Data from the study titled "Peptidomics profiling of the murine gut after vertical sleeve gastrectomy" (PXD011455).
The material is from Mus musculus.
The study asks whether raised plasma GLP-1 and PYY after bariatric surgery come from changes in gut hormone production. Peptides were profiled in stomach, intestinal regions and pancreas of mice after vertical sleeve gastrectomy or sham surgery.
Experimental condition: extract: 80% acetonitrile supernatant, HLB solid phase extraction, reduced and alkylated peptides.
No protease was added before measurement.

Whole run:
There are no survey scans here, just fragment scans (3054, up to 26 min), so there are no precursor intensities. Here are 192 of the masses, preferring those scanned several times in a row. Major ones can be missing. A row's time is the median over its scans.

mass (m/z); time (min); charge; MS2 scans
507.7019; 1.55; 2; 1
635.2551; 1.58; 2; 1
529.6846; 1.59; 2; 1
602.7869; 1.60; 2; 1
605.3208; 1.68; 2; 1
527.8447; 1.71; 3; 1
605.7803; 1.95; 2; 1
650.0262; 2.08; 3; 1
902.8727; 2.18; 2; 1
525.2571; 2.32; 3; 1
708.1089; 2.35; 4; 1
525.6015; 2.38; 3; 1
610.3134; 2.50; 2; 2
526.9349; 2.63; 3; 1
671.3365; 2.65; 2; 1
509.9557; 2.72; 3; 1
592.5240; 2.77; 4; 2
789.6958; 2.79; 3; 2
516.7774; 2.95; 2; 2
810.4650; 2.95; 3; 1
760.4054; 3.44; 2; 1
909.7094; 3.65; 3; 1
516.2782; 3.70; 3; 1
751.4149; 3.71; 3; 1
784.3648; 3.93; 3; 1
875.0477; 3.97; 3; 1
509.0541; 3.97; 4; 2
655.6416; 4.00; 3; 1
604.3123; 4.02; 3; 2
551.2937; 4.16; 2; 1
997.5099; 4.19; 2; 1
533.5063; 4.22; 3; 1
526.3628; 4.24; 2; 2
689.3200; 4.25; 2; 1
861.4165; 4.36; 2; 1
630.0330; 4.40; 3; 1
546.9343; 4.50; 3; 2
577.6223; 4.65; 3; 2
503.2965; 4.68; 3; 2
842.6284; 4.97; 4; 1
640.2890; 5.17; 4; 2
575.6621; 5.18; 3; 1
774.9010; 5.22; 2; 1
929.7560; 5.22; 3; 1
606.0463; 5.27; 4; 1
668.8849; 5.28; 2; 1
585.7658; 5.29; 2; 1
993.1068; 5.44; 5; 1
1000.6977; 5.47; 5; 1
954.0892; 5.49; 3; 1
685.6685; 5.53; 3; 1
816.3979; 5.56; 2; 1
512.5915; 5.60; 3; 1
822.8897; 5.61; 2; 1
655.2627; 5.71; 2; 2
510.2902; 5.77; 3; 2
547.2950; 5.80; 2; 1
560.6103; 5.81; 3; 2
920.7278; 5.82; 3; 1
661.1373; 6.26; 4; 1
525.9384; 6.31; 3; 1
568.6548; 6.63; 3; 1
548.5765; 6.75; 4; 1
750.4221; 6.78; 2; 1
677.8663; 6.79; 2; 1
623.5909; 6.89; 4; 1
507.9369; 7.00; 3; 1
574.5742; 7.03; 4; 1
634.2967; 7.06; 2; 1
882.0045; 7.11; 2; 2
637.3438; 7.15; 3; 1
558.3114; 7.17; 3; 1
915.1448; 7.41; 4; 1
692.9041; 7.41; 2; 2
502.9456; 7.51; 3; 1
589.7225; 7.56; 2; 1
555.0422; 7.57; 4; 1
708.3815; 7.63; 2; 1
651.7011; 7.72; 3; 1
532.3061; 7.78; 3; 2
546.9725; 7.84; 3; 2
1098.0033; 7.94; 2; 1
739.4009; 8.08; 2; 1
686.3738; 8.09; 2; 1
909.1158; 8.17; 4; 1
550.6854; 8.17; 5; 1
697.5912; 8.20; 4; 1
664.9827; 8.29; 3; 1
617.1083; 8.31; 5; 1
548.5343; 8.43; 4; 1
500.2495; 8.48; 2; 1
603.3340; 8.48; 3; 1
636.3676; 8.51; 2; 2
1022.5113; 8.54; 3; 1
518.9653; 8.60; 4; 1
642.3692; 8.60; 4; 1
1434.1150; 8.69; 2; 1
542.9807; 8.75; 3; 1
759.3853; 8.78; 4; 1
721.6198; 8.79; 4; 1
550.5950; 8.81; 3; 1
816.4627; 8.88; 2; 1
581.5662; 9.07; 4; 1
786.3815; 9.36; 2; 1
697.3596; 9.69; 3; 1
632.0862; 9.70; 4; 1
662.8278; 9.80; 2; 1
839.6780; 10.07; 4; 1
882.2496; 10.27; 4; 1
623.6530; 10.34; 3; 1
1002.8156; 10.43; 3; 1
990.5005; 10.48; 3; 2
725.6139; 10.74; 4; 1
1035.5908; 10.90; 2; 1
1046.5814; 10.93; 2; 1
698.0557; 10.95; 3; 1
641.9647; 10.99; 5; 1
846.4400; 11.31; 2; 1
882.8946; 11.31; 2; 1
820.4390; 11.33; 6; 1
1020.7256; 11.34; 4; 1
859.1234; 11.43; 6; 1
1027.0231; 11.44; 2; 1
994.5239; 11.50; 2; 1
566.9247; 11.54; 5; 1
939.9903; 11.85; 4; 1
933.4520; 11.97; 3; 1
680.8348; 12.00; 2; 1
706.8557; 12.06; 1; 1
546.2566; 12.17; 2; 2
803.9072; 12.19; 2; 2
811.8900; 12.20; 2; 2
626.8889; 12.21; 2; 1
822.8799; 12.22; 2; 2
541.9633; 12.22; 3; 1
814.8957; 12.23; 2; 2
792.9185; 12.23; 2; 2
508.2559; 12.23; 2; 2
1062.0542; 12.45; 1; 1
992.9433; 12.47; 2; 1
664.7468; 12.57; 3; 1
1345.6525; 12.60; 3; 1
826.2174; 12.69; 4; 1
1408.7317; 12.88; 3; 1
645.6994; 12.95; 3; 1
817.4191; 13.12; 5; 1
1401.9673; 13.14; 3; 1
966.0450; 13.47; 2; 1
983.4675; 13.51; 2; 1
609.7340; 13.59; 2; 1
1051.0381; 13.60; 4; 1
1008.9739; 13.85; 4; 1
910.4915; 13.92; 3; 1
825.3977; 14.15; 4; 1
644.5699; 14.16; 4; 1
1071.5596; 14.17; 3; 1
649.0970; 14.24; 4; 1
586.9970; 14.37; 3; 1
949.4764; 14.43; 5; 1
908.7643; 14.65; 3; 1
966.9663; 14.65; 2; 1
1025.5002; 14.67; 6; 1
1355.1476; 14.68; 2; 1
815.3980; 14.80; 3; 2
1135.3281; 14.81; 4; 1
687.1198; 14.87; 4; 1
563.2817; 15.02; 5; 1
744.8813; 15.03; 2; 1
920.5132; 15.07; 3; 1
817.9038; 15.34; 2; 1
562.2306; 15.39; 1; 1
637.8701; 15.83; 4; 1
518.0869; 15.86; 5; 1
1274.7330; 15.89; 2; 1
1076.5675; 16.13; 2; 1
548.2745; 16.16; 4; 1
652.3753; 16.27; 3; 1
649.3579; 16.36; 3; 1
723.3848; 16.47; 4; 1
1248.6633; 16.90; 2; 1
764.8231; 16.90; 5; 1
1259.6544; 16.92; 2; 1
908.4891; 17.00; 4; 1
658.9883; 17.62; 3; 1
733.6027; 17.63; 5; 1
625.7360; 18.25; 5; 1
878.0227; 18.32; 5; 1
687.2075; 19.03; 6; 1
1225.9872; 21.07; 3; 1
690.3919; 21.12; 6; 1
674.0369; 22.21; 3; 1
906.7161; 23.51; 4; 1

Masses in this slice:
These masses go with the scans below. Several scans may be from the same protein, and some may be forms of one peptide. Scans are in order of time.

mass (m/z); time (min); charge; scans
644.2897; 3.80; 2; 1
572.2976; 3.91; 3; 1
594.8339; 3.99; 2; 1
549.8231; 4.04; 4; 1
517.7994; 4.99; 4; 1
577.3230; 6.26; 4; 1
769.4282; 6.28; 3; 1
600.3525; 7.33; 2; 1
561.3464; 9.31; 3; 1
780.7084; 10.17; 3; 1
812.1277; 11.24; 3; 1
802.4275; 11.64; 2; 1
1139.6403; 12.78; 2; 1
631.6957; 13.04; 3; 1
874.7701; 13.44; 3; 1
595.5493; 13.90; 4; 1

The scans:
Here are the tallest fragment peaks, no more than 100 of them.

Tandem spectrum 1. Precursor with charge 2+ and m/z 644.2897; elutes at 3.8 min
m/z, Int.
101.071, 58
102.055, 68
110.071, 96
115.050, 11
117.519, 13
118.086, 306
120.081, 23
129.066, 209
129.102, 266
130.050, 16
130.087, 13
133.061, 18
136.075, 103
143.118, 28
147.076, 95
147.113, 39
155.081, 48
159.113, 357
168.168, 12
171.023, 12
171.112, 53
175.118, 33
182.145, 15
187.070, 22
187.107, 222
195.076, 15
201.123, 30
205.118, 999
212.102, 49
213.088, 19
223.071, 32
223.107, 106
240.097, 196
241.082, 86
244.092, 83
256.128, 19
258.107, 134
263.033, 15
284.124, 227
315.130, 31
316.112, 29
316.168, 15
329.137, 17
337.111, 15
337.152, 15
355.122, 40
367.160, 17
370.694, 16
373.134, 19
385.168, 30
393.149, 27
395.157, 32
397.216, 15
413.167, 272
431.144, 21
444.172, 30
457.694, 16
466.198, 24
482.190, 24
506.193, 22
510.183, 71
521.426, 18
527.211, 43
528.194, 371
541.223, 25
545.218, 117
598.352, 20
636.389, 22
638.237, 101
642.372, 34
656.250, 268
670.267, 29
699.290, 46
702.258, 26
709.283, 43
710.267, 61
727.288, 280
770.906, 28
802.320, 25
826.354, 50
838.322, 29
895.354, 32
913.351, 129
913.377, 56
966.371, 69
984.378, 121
What each peak is: Q immonium 101.071, a1 102.055, y1 118.086, y2-H2O 187.107, y2 205.118, b2-H2O 240.097, b2-NH3 241.082, b2 258.107, int. PGE 284.124, int. DQA 315.130, int. GEE 316.112, b3-H2O 337.152, int. EDQ-H2O 355.122, int. EDQ 373.134, b4-NH3 395.157, int. PGEE 413.167, int. EDQA 444.172, int. PGEED 528.194, b5 541.223, int. PGEEDQ 656.250, b6 670.267, b8 913.351, b9-H2O 966.371, b9 984.378
Plausible peptides: {"EQPGEEDQAVSV": 0.99}

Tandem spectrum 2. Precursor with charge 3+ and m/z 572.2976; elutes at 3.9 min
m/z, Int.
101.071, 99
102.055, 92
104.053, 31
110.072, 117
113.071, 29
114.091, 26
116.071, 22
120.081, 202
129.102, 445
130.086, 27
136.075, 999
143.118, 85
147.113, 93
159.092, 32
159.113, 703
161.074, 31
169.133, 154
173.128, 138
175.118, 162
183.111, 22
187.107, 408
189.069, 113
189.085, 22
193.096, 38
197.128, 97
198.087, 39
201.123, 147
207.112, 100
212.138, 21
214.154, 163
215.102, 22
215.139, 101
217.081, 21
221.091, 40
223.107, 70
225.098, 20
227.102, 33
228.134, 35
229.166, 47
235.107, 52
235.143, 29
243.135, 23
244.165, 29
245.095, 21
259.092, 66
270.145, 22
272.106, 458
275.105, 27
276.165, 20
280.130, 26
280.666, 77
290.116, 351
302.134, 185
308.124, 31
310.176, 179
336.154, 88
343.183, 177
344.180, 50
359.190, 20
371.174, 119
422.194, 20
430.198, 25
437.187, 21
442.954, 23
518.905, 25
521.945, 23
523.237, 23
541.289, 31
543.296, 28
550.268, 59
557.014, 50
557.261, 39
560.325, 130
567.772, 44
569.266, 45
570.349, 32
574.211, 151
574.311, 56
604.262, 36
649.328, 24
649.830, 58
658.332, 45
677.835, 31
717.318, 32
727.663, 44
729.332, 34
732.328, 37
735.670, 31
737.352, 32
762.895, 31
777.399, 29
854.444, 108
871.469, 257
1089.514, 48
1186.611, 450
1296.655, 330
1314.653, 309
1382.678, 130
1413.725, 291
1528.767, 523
What each peak is: Q immonium 101.071, E immonium 102.055, a2 159.113, y1 175.118, b2 187.107, y2 276.165, y4 2+ 280.666, b3 302.134, y9-H2O 2+ 541.289, y4-NH3 543.296, y4 560.325, y11-NH3 2+ 649.328, y5-NH3 658.332, y7-NH3 854.444, y7 871.469, y10 1186.611, y11-H2O 1296.655, y12 1413.725, y13 1528.767
Plausible peptides: {"SVDVQSVEPVDQRTR": 0.99}

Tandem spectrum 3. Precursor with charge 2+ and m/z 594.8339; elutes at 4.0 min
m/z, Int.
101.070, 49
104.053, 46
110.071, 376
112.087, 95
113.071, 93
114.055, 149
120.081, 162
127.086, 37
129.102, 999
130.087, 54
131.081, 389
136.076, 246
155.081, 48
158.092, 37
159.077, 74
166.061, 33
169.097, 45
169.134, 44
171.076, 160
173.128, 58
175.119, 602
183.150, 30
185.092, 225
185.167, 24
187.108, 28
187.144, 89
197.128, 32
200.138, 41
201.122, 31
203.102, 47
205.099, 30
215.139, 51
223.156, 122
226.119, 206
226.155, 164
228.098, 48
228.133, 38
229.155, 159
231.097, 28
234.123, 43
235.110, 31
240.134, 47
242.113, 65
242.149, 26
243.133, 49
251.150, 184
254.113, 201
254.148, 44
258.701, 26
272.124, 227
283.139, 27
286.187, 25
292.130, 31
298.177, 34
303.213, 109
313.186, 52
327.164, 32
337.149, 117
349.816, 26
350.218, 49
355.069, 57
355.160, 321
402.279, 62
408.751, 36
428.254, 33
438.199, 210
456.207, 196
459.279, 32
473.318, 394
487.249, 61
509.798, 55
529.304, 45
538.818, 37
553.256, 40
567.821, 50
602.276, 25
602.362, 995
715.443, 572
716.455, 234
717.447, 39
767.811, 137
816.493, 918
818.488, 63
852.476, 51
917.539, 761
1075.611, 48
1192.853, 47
What each peak is: R-NH3 immonium 112.087, b1 114.055, int. GT-CO 131.081, y1-NH3 158.092, int. GT 159.077, b2 171.076, y1 175.119, int. TT-H2O 185.092, int. TI-CO 187.144, int. TI-H2O 197.128, int. TT 203.102, int. TI 215.139, int. IE 243.133, b3-H2O 254.113, b3 272.124, y2-NH3 286.187, y2 303.213, b4-H2O 355.160, y3 402.279, y7 2+ 408.751, b5-H2O 456.207, y8 2+ 459.279, y4 473.318, y9 2+ 509.798, y10-H2O 2+ 529.304, y5 602.362, y6 715.443, y7 816.493, y8 917.539, y10 1075.611
Plausible peptides: {"[+42.0106]-AGTTTIEAVKR": 0.99}

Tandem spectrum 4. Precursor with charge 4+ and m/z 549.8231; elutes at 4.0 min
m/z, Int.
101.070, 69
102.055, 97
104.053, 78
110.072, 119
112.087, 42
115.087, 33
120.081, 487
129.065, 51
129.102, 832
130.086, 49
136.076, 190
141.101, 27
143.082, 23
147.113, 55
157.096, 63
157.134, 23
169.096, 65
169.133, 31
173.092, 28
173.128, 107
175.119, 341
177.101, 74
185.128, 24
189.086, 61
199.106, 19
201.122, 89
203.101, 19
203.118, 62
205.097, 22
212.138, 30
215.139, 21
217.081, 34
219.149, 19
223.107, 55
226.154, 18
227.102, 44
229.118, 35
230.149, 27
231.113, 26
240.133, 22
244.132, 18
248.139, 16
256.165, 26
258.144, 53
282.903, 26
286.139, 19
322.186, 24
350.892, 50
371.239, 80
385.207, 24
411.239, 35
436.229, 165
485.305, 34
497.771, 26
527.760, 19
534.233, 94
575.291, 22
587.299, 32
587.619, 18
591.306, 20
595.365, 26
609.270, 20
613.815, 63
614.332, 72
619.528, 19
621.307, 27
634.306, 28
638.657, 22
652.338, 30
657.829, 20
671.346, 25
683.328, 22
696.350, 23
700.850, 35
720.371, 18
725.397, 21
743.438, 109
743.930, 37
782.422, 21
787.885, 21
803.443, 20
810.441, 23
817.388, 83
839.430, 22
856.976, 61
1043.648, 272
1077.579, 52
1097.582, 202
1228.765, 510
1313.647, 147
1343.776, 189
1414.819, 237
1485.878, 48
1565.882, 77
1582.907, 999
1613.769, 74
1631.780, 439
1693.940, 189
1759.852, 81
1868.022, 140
What each peak is: E immonium 102.055, M immonium 104.053, R-NH3 immonium 112.087, y1 175.119, b2-H2O 212.138, b2 230.149, int. PAA 240.133, int. VGV 256.165, int. TVG 258.144, int. GVE 286.139, b12 3+ 385.207, b5 485.305, y14 2+ 743.438, b8 782.422, y9 1043.648, y11 1228.765, y12 1343.776, y13 1414.819, y14 1485.878, y15-NH3 1565.882, y15 1582.907, y16-H2O 1693.940, y18 1868.022
Plausible peptides: {"KTVGVEPAADGKGVVVVMKRR": 0.99}

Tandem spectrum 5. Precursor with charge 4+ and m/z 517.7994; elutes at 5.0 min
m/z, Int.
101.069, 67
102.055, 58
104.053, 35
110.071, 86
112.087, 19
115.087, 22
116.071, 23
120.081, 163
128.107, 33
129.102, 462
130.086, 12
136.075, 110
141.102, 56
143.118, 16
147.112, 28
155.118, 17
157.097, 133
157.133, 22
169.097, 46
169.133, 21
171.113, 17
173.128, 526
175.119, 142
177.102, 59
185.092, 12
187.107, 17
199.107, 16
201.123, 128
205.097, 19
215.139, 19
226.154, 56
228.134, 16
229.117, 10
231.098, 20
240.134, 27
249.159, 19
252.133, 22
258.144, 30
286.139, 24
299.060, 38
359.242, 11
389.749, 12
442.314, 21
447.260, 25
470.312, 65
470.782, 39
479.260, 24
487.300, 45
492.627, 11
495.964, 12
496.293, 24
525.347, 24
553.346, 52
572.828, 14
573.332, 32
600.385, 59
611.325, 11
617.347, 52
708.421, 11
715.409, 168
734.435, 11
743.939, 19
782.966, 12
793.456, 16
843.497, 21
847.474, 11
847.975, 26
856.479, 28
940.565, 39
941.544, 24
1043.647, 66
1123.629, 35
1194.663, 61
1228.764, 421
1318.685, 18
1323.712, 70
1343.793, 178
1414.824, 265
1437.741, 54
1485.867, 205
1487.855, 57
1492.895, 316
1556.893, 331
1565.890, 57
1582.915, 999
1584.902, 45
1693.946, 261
Relative to scan 4, the neutral mass is about 128.09 Da lighter. Recurring here: that scan's y1, y9, y11, y12, y13, y14 and y15.
What each peak is: E immonium 102.055, M immonium 104.053, R-NH3 immonium 112.087, int. VG-CO 129.102, int. PA-CO 141.102, int. VG 157.097, int. PA 169.097, a2 173.128, y1 175.119, b2 201.123, int. VE 229.117, b3-H2O 240.134, b3 258.144, int. GVE 286.139, y14 3+ 495.964, y4-NH3 573.332, y14-H2O 2+ 734.435, y16-H2O 2+ 847.474, y16-NH3 2+ 847.975, y16 2+ 856.479, y9 1043.647, y11 1228.764, y12 1343.793, y13 1414.824, y14 1485.867, y15-NH3 1565.890, y15 1582.915, y16-H2O 1693.946
Plausible peptides: {"TVGVEPAADGKGVVVVMKRR": 0.99}

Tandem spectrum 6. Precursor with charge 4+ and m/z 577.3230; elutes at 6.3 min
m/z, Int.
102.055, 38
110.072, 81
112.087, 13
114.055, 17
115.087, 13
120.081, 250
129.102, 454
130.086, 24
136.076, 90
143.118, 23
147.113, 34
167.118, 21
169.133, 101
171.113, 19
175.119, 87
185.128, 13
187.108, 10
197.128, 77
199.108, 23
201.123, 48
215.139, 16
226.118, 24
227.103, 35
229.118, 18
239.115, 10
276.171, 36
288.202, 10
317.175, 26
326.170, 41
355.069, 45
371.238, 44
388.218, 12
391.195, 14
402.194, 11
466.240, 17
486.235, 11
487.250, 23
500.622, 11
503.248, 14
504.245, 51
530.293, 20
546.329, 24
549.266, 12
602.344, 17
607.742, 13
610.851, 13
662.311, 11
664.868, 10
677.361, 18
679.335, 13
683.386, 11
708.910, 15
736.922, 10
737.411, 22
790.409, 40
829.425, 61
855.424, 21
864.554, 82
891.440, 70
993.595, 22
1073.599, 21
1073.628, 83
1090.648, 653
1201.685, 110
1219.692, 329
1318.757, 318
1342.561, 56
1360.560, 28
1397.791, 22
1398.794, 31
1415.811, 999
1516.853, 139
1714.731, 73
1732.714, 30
What each peak is: E immonium 102.055, H immonium 110.072, R-NH3 immonium 112.087, b1 114.055, F immonium 120.081, int. VA-CO 143.118, int. PV-CO 169.133, int. VA 171.113, y1 175.119, int. AI 185.128, int. PV 197.128, int. TP 199.108, int. VE-CO 201.123, int. EP 227.103, int. VE 229.118, int. FK 276.171, y2 288.202, int. PVE 326.170, int. TGKT 388.218, int. FKD 391.195, b4-H2O 486.235, b4 504.245, b6 662.311, b7 790.409, y7 864.554, y8 993.595, y9-NH3 1073.628, y9 1090.648, y10-H2O 1201.685, y10 1219.692, y11 1318.757, y12-H2O 1397.791, y12-NH3 1398.794, y12 1415.811, y13 1516.853
Plausible peptides: {"[+42.0106]-AFKDTGKTPVEPEVAIHRIR": 0.99}

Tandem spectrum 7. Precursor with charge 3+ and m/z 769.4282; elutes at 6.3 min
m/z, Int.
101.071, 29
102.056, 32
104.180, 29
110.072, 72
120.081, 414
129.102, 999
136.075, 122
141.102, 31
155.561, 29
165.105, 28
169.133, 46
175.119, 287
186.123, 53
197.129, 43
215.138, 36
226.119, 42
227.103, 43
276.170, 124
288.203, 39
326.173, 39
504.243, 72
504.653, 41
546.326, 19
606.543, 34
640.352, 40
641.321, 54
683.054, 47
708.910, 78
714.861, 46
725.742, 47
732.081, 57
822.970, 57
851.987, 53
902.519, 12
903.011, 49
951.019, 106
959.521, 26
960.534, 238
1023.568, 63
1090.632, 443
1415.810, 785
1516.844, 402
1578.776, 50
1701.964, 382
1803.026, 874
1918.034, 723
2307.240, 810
Same neutral mass as scan 6, at another charge and at about the same time. The peaks in common include that scan's b4, y1, y2, y9, y12 and y13.
What each peak is: E immonium 102.056, H immonium 110.072, F immonium 120.081, y1 175.119, int. GK 186.123, int. EP 227.103, int. FK 276.170, y2 288.203, b4 504.243, y14 2+ 822.970, y17-NH3 2+ 951.019, y17 2+ 959.521, y18 2+ 1023.568, y9 1090.632, y12 1415.810, y13 1516.844, y15 1701.964, y16 1803.026, y17 1918.034
Plausible peptides: {"[+42.0106]-AFKDTGKTPVEPEVAIHRIR": 0.99}

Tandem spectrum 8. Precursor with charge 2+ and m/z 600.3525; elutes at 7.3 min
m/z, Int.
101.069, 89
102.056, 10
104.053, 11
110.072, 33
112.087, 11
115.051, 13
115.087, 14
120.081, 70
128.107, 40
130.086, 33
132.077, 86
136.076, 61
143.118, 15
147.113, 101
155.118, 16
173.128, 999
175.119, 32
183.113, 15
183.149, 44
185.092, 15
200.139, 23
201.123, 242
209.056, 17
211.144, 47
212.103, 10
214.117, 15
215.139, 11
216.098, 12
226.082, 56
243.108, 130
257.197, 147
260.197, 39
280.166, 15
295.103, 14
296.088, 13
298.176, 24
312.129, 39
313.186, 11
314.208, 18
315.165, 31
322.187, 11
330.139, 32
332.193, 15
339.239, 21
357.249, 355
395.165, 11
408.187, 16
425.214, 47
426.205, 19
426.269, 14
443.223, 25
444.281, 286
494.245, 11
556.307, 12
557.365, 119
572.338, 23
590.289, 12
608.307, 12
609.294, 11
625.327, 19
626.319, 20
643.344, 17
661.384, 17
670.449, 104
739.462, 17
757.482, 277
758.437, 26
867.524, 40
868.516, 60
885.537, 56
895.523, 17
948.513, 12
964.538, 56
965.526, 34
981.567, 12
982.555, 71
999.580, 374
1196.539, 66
What each peak is: Q immonium 101.069, y1-NH3 130.086, y1 147.113, a2 173.128, b2-H2O 183.113, int. PL-CO 183.149, int. SP 185.092, b2 201.123, int. PL 211.144, int. VN 214.117, int. QS 216.098, int. NQ 243.108, y2 260.197, int. LSP-H2O 280.166, int. LSP 298.176, int. NQS-H2O 312.129, int. SLL 314.208, b3 315.165, int. NQS 330.139, y3-H2O 339.239, y3 357.249, b4-H2O 425.214, y4-H2O 426.269, b4 443.223, y4 444.281, y5 557.365, b6-H2O 625.327, b6-NH3 626.319, b6 643.344, y6 670.449, y7 757.482, y8-H2O 867.524, y8-NH3 868.516, y8 885.537, y9-H2O 981.567, y9-NH3 982.555, y9 999.580
Plausible peptides: {"TVNQSLLSPLK": 0.99}

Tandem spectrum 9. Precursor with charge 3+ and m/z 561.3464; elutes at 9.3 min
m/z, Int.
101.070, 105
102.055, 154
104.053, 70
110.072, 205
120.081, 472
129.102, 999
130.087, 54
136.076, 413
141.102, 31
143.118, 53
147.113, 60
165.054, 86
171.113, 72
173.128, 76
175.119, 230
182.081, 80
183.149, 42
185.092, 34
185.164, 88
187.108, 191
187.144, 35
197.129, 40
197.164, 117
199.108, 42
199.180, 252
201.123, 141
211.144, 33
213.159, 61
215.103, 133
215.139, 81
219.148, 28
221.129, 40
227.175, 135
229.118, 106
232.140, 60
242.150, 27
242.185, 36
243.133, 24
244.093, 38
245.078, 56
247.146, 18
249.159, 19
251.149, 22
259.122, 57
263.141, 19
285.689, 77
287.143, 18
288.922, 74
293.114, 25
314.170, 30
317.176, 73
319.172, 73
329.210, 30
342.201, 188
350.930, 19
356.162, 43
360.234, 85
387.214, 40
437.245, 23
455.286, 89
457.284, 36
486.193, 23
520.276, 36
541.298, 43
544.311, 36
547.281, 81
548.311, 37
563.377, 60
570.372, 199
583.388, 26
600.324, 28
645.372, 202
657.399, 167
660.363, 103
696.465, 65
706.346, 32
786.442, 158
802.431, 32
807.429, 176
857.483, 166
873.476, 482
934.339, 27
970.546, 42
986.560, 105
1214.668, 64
What each peak is: E immonium 102.055, y1 175.119, y2 232.140, b2 242.185, y5 2+ 285.689, y6 2+ 329.210, int. ILD 342.201, y3 360.234, y8 2+ 437.245, int. IILD 455.286, b10-NH3 2+ 548.311, y5 570.372, b5 583.388, y6 657.399, b6 696.465, y7 786.442, y8 873.476, y9 986.560, y11 1214.668
Plausible peptides: {"KIILDLISESPIKGR": 0.99}

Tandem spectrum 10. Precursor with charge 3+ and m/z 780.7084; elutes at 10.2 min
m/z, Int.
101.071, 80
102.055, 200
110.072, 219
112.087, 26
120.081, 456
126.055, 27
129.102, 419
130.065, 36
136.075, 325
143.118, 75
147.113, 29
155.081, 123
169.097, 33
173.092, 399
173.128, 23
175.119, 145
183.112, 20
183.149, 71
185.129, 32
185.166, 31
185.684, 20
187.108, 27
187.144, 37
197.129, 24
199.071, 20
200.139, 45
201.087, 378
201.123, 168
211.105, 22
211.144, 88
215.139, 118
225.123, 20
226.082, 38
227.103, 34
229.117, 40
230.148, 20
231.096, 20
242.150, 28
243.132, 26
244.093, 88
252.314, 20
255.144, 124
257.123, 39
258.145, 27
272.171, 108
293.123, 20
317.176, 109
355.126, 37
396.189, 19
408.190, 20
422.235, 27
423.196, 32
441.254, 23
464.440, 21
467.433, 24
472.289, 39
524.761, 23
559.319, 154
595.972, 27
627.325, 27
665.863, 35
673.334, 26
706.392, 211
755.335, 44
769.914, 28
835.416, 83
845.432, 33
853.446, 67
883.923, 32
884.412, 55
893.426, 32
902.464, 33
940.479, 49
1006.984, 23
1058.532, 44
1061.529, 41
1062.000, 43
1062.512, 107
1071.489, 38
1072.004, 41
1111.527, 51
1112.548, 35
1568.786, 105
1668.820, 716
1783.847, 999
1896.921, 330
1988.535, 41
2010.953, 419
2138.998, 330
What each peak is: E immonium 102.055, R-NH3 immonium 112.087, F immonium 120.081, a2 173.092, int. SL-CO 173.128, y1 175.119, int. SL-H2O 183.112, int. LP-CO 183.149, b2 201.087, int. SL 201.123, int. LP 211.144, int. EN-H2O 226.082, int. LD 229.117, int. EN 244.093, y2-NH3 255.144, y2 272.171, y4 472.289, y5 559.319, y6 706.392, b7-H2O 755.335, y7 853.446, y15-NH3 2+ 883.923, y8 940.479, y18-H2O 2+ 1061.529, y18-NH3 2+ 1062.000, y14 1668.820, y15 1783.847, y16 1896.921, y17 2010.953
Plausible peptides: {"AEENLDTNRWGNSFFSSLPR": 0.99}

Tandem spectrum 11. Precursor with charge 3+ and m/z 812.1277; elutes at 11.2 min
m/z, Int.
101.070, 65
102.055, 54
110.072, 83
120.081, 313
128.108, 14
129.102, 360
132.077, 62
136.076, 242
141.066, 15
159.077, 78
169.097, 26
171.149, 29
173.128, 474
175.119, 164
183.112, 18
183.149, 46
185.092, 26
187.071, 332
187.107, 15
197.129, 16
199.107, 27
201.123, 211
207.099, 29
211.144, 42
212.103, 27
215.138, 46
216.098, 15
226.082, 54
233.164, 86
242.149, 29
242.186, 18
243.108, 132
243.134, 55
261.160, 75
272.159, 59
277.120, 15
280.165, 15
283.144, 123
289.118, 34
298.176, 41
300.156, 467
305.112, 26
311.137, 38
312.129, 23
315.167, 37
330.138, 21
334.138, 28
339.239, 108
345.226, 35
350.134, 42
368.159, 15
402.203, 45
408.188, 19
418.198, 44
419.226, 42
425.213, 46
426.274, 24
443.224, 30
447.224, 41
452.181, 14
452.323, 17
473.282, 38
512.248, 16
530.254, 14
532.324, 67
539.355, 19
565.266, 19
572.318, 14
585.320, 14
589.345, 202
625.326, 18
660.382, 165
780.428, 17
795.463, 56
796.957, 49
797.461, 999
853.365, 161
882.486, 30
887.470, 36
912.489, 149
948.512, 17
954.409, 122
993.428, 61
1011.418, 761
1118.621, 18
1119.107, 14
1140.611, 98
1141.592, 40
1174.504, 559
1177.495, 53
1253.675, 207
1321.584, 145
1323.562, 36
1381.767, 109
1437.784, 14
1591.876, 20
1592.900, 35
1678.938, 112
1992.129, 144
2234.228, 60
Against scan 8, this peptide measures about 1234.67 Da heavier. Recurring here: that scan's b2, b3 and b4. Shifted by that mass: scan 8's y1 to 1381.767 (y12 here), y4 to 1678.938 (y15 here), y7 to 1992.129 (y18 here), y9 to 2234.228 (y20 here).
What each peak is: Q immonium 101.070, E immonium 102.055, a2 173.128, y1 175.119, b2-H2O 183.112, b2 201.123, int. LSP-H2O 280.165, int. LSP 298.176, int. NQS-H2O 312.129, b3 315.167, int. NQS 330.138, int. PLK 339.239, y3 345.226, b4-H2O 425.213, int. SPLK 426.274, b4 443.224, int. PLKL 452.323, y4 473.282, b5-H2O 512.248, b5 530.254, b6-H2O 625.326, y7-NH3 780.428, y7 797.461, y8 912.489, y10 1140.611, y11 1253.675, y12 1381.767, y15 1678.938, y18 1992.129, y20 2234.228
Plausible peptides: {"TVNQSLLSPLKLEVDPNIQAVR": 0.99}

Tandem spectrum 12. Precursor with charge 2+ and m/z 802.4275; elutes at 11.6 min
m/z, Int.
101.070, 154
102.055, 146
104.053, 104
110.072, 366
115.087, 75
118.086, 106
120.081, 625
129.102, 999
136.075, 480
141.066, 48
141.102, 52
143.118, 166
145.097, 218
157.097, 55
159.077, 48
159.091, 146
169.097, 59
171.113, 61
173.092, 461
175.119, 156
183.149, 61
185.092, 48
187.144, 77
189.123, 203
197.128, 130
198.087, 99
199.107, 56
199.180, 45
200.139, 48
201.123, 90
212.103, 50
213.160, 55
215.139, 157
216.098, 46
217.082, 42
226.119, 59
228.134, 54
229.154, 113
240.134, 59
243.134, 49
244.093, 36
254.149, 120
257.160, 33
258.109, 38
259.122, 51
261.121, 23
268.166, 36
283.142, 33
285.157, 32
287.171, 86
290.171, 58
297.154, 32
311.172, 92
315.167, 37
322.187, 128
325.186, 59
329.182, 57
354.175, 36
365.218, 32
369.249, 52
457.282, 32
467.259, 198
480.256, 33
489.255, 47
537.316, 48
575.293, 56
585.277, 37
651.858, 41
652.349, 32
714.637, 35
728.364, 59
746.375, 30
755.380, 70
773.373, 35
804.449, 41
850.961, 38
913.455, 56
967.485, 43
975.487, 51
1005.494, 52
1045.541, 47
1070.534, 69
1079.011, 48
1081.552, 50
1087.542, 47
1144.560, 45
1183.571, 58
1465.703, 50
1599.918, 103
What each peak is: y1 118.086, F immonium 120.081, b2-H2O 141.066, b2 159.077, y2-H2O 171.113, y2 189.123, b3-H2O 198.087, b3 216.098, int. GLG 228.134, int. GLGG 285.157, a4 287.171, y3 290.171, b4-H2O 297.154, b4 315.167, int. GGIT 329.182, b5-H2O 354.175, b6-H2O 467.259, b9-H2O 728.364, b9 746.375, b12-H2O 913.455, b14 1087.542, b15 1144.560, b16-H2O 1183.571
Plausible peptides: {"GTGVGLGGFGGAGVGGITAV": 0.90}

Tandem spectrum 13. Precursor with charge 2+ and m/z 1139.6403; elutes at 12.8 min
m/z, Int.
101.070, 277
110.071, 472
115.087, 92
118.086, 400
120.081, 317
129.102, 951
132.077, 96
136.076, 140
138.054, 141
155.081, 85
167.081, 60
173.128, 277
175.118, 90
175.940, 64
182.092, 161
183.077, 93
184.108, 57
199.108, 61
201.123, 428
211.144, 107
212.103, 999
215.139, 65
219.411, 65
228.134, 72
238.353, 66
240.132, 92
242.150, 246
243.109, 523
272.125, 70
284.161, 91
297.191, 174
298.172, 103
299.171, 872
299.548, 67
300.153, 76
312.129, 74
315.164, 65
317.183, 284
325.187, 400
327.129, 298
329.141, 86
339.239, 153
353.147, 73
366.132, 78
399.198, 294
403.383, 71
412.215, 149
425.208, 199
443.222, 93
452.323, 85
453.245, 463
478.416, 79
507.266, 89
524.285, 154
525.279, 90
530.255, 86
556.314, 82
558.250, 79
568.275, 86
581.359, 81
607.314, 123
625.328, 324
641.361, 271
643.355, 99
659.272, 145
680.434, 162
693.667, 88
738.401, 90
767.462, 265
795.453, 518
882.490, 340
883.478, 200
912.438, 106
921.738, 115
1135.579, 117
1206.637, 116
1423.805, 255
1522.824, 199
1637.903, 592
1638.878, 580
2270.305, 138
Relative to scan 11, this peptide measures about 156.10 Da lighter. Recurring here: scan 11's b2, b3, b4 and b5. Moved by the same mass: scan 11's y4 to 317.183 (y3 here), y7 to 641.361 (y6 here), y15 to 1522.824 (y14 here).
What each peak is: Q immonium 101.070, y1 118.086, a2 173.128, b2 201.123, int. LSP 298.172, y3-H2O 299.171, y3-NH3 300.153, b3 315.164, y3 317.183, int. PNI 325.187, int. DPN 327.129, int. PLK 339.239, b4-H2O 425.208, b4 443.222, int. PLKL 452.323, int. PNIQ 453.245, b5 530.255, int. PLKLE 581.359, b6-H2O 625.328, y6 641.361, int. PLKLEV 680.434, b7-H2O 738.401, b13 1423.805, y14 1522.824, b15 1637.903
Plausible peptides: {"TVNQSLLSPLKLEVDPNIQAV": 0.90}

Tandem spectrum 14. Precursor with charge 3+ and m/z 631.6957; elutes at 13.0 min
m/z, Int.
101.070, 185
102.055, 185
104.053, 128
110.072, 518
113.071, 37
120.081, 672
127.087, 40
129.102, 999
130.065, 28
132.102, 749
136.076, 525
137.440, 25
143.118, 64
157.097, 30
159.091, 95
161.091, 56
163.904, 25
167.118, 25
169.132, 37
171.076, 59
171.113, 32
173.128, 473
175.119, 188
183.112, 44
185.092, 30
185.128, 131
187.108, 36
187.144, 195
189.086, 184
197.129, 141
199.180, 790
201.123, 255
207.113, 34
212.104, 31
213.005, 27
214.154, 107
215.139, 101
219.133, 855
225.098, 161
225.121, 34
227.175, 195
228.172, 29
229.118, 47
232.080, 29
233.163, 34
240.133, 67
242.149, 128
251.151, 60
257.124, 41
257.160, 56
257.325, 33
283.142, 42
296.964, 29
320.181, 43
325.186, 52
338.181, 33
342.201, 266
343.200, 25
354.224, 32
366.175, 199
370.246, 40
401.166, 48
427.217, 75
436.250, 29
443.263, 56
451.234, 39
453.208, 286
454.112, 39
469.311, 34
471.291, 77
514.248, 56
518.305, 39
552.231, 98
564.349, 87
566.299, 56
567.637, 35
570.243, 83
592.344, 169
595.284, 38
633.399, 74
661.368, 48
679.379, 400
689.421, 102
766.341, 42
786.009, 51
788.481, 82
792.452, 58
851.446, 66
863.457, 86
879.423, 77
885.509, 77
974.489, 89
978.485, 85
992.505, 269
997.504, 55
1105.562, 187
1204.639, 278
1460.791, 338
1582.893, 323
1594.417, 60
What each peak is: Q immonium 101.070, E immonium 102.055, H immonium 110.072, y1 132.102, a2 199.180, y2-H2O 201.123, y2 219.133, b2 227.175, y3 320.181, int. LHS 338.181, b3 342.201, int. DLH 366.175, int. KQI 370.246, int. SPSE 401.166, int. PSEI 427.217, int. DLHS 453.208, int. IVKQ 469.311, int. KQIT 471.291, a5 564.349, b5 592.344, b6-H2O 661.368, b6 679.379, y6 689.421, y7 788.481, b8 863.457, b9-H2O 974.489, b9 992.505, b11 1204.639, b13 1460.791
Plausible peptides: {"LIDLHSPSEIVKQITSI": 0.99}

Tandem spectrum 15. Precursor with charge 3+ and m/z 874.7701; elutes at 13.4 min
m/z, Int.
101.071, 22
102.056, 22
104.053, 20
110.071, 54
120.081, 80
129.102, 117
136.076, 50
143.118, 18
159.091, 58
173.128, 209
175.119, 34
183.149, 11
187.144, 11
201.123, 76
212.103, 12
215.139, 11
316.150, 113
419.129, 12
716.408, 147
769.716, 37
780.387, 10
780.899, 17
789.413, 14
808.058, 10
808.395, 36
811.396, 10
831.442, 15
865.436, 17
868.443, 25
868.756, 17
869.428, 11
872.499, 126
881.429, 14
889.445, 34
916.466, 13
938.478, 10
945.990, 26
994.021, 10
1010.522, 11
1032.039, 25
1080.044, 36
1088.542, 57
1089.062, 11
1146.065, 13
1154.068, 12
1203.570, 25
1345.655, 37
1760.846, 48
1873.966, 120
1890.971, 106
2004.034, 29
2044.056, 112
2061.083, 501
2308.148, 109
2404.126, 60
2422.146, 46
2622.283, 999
What each peak is: Q immonium 101.071, E immonium 102.056, M immonium 104.053, Y immonium 136.076, a2 173.128, y1 175.119, b2 201.123, b3 316.150, y6 716.408, y20 3+ 769.716, y13-NH3 2+ 780.899, y13 2+ 789.413, y21 3+ 808.058, y7 831.442, p-H2O 3+ 868.756, y15 2+ 889.445, y16 2+ 945.990, y17-NH3 2+ 994.021, y19-NH3 2+ 1080.044, y19 2+ 1088.542, y20 2+ 1154.068, y15-NH3 1760.846, y16-NH3 1873.966, y16 1890.971, y17 2004.034, y18-NH3 2044.056, y18 2061.083, y21-H2O 2404.126, y21 2422.146, p 2622.283
Plausible peptides: {"SLDMDGIIAEVRAQYEDIANRSR": 0.99}

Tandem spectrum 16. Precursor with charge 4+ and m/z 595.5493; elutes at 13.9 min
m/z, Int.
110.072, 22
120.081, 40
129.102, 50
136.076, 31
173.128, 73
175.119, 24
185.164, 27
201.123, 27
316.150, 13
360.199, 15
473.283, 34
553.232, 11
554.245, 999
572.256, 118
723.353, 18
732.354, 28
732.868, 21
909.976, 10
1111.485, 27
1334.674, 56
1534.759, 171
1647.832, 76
Compared with scan 15, this peptide measures about 243.12 Da lighter. Shared peaks include that scan's b2, b3 and y1. Moved by the same mass: scan 15's y6 to 473.283 (y4 here), y16 to 1647.832 (y14 here).
What each peak is: Y immonium 136.076, a2 173.128, y1 175.119, b2 201.123, b3 316.150, y3 360.199, y4 473.283, y12-H2O 2+ 723.353, y12 2+ 732.354, y11 1334.674, y13 1534.759, y14 1647.832
Plausible peptides: {"SLDMDGIIAEVRAQYEDIANR": 0.90}

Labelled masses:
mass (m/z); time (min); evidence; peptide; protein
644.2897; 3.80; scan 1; EQPGEEDQAVSV; Defa22 (or a close relative)
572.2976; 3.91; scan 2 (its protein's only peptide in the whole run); SVDVQSVEPVDQRTR; Mvp (rests on one peptide)
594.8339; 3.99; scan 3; [+42.0106]-AGTTTIEAVKR; Tpm3-rs7
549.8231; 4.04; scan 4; KTVGVEPAADGKGVVVVMKRR; Rpl28
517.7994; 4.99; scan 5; TVGVEPAADGKGVVVVMKRR; Rpl28
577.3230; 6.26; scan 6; [+42.0106]-AFKDTGKTPVEPEVAIHRIR; Rps20
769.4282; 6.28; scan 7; [+42.0106]-AFKDTGKTPVEPEVAIHRIR; Rps20
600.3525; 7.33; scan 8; TVNQSLLSPLK; Krt8 (or a close relative)
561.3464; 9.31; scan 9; KIILDLISESPIKGR; Hnrnpk
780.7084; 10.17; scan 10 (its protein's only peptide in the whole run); AEENLDTNRWGNSFFSSLPR; Itln1 (or a close relative) (rests on one peptide)
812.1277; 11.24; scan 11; TVNQSLLSPLKLEVDPNIQAVR; Krt8 (or a close relative)
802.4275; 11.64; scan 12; GTGVGLGGFGGAGVGGITAV; Krt8 (or a close relative)
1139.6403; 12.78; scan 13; TVNQSLLSPLKLEVDPNIQAV; Krt8 (or a close relative)
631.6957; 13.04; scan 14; LIDLHSPSEIVKQITSI; Rps20
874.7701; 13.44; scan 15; SLDMDGIIAEVRAQYEDIANRSR; Krt8 (or a close relative)
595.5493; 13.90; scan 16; SLDMDGIIAEVRAQYEDIANR; Krt8 (or a close relative)

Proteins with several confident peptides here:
- Scans 4 and 5: 2 peptides of Large ribosomal subunit protein eL28 (Rpl28, P41105). These scans cover residues 47-67 of its 137 residues.
- Scans 6, 7 and 14: 2 peptides of Small ribosomal subunit protein uS10 (Rps20, P60867). These scans cover residues 2-21 and 88-104 of its 119 residues.
- Scans 8, 11, 12, 13, 15 and 16: 6 peptides of Keratin, type II cytoskeletal 8 (Krt8, P11679). These scans cover residues 53-94 and 259-281 of its 490 residues.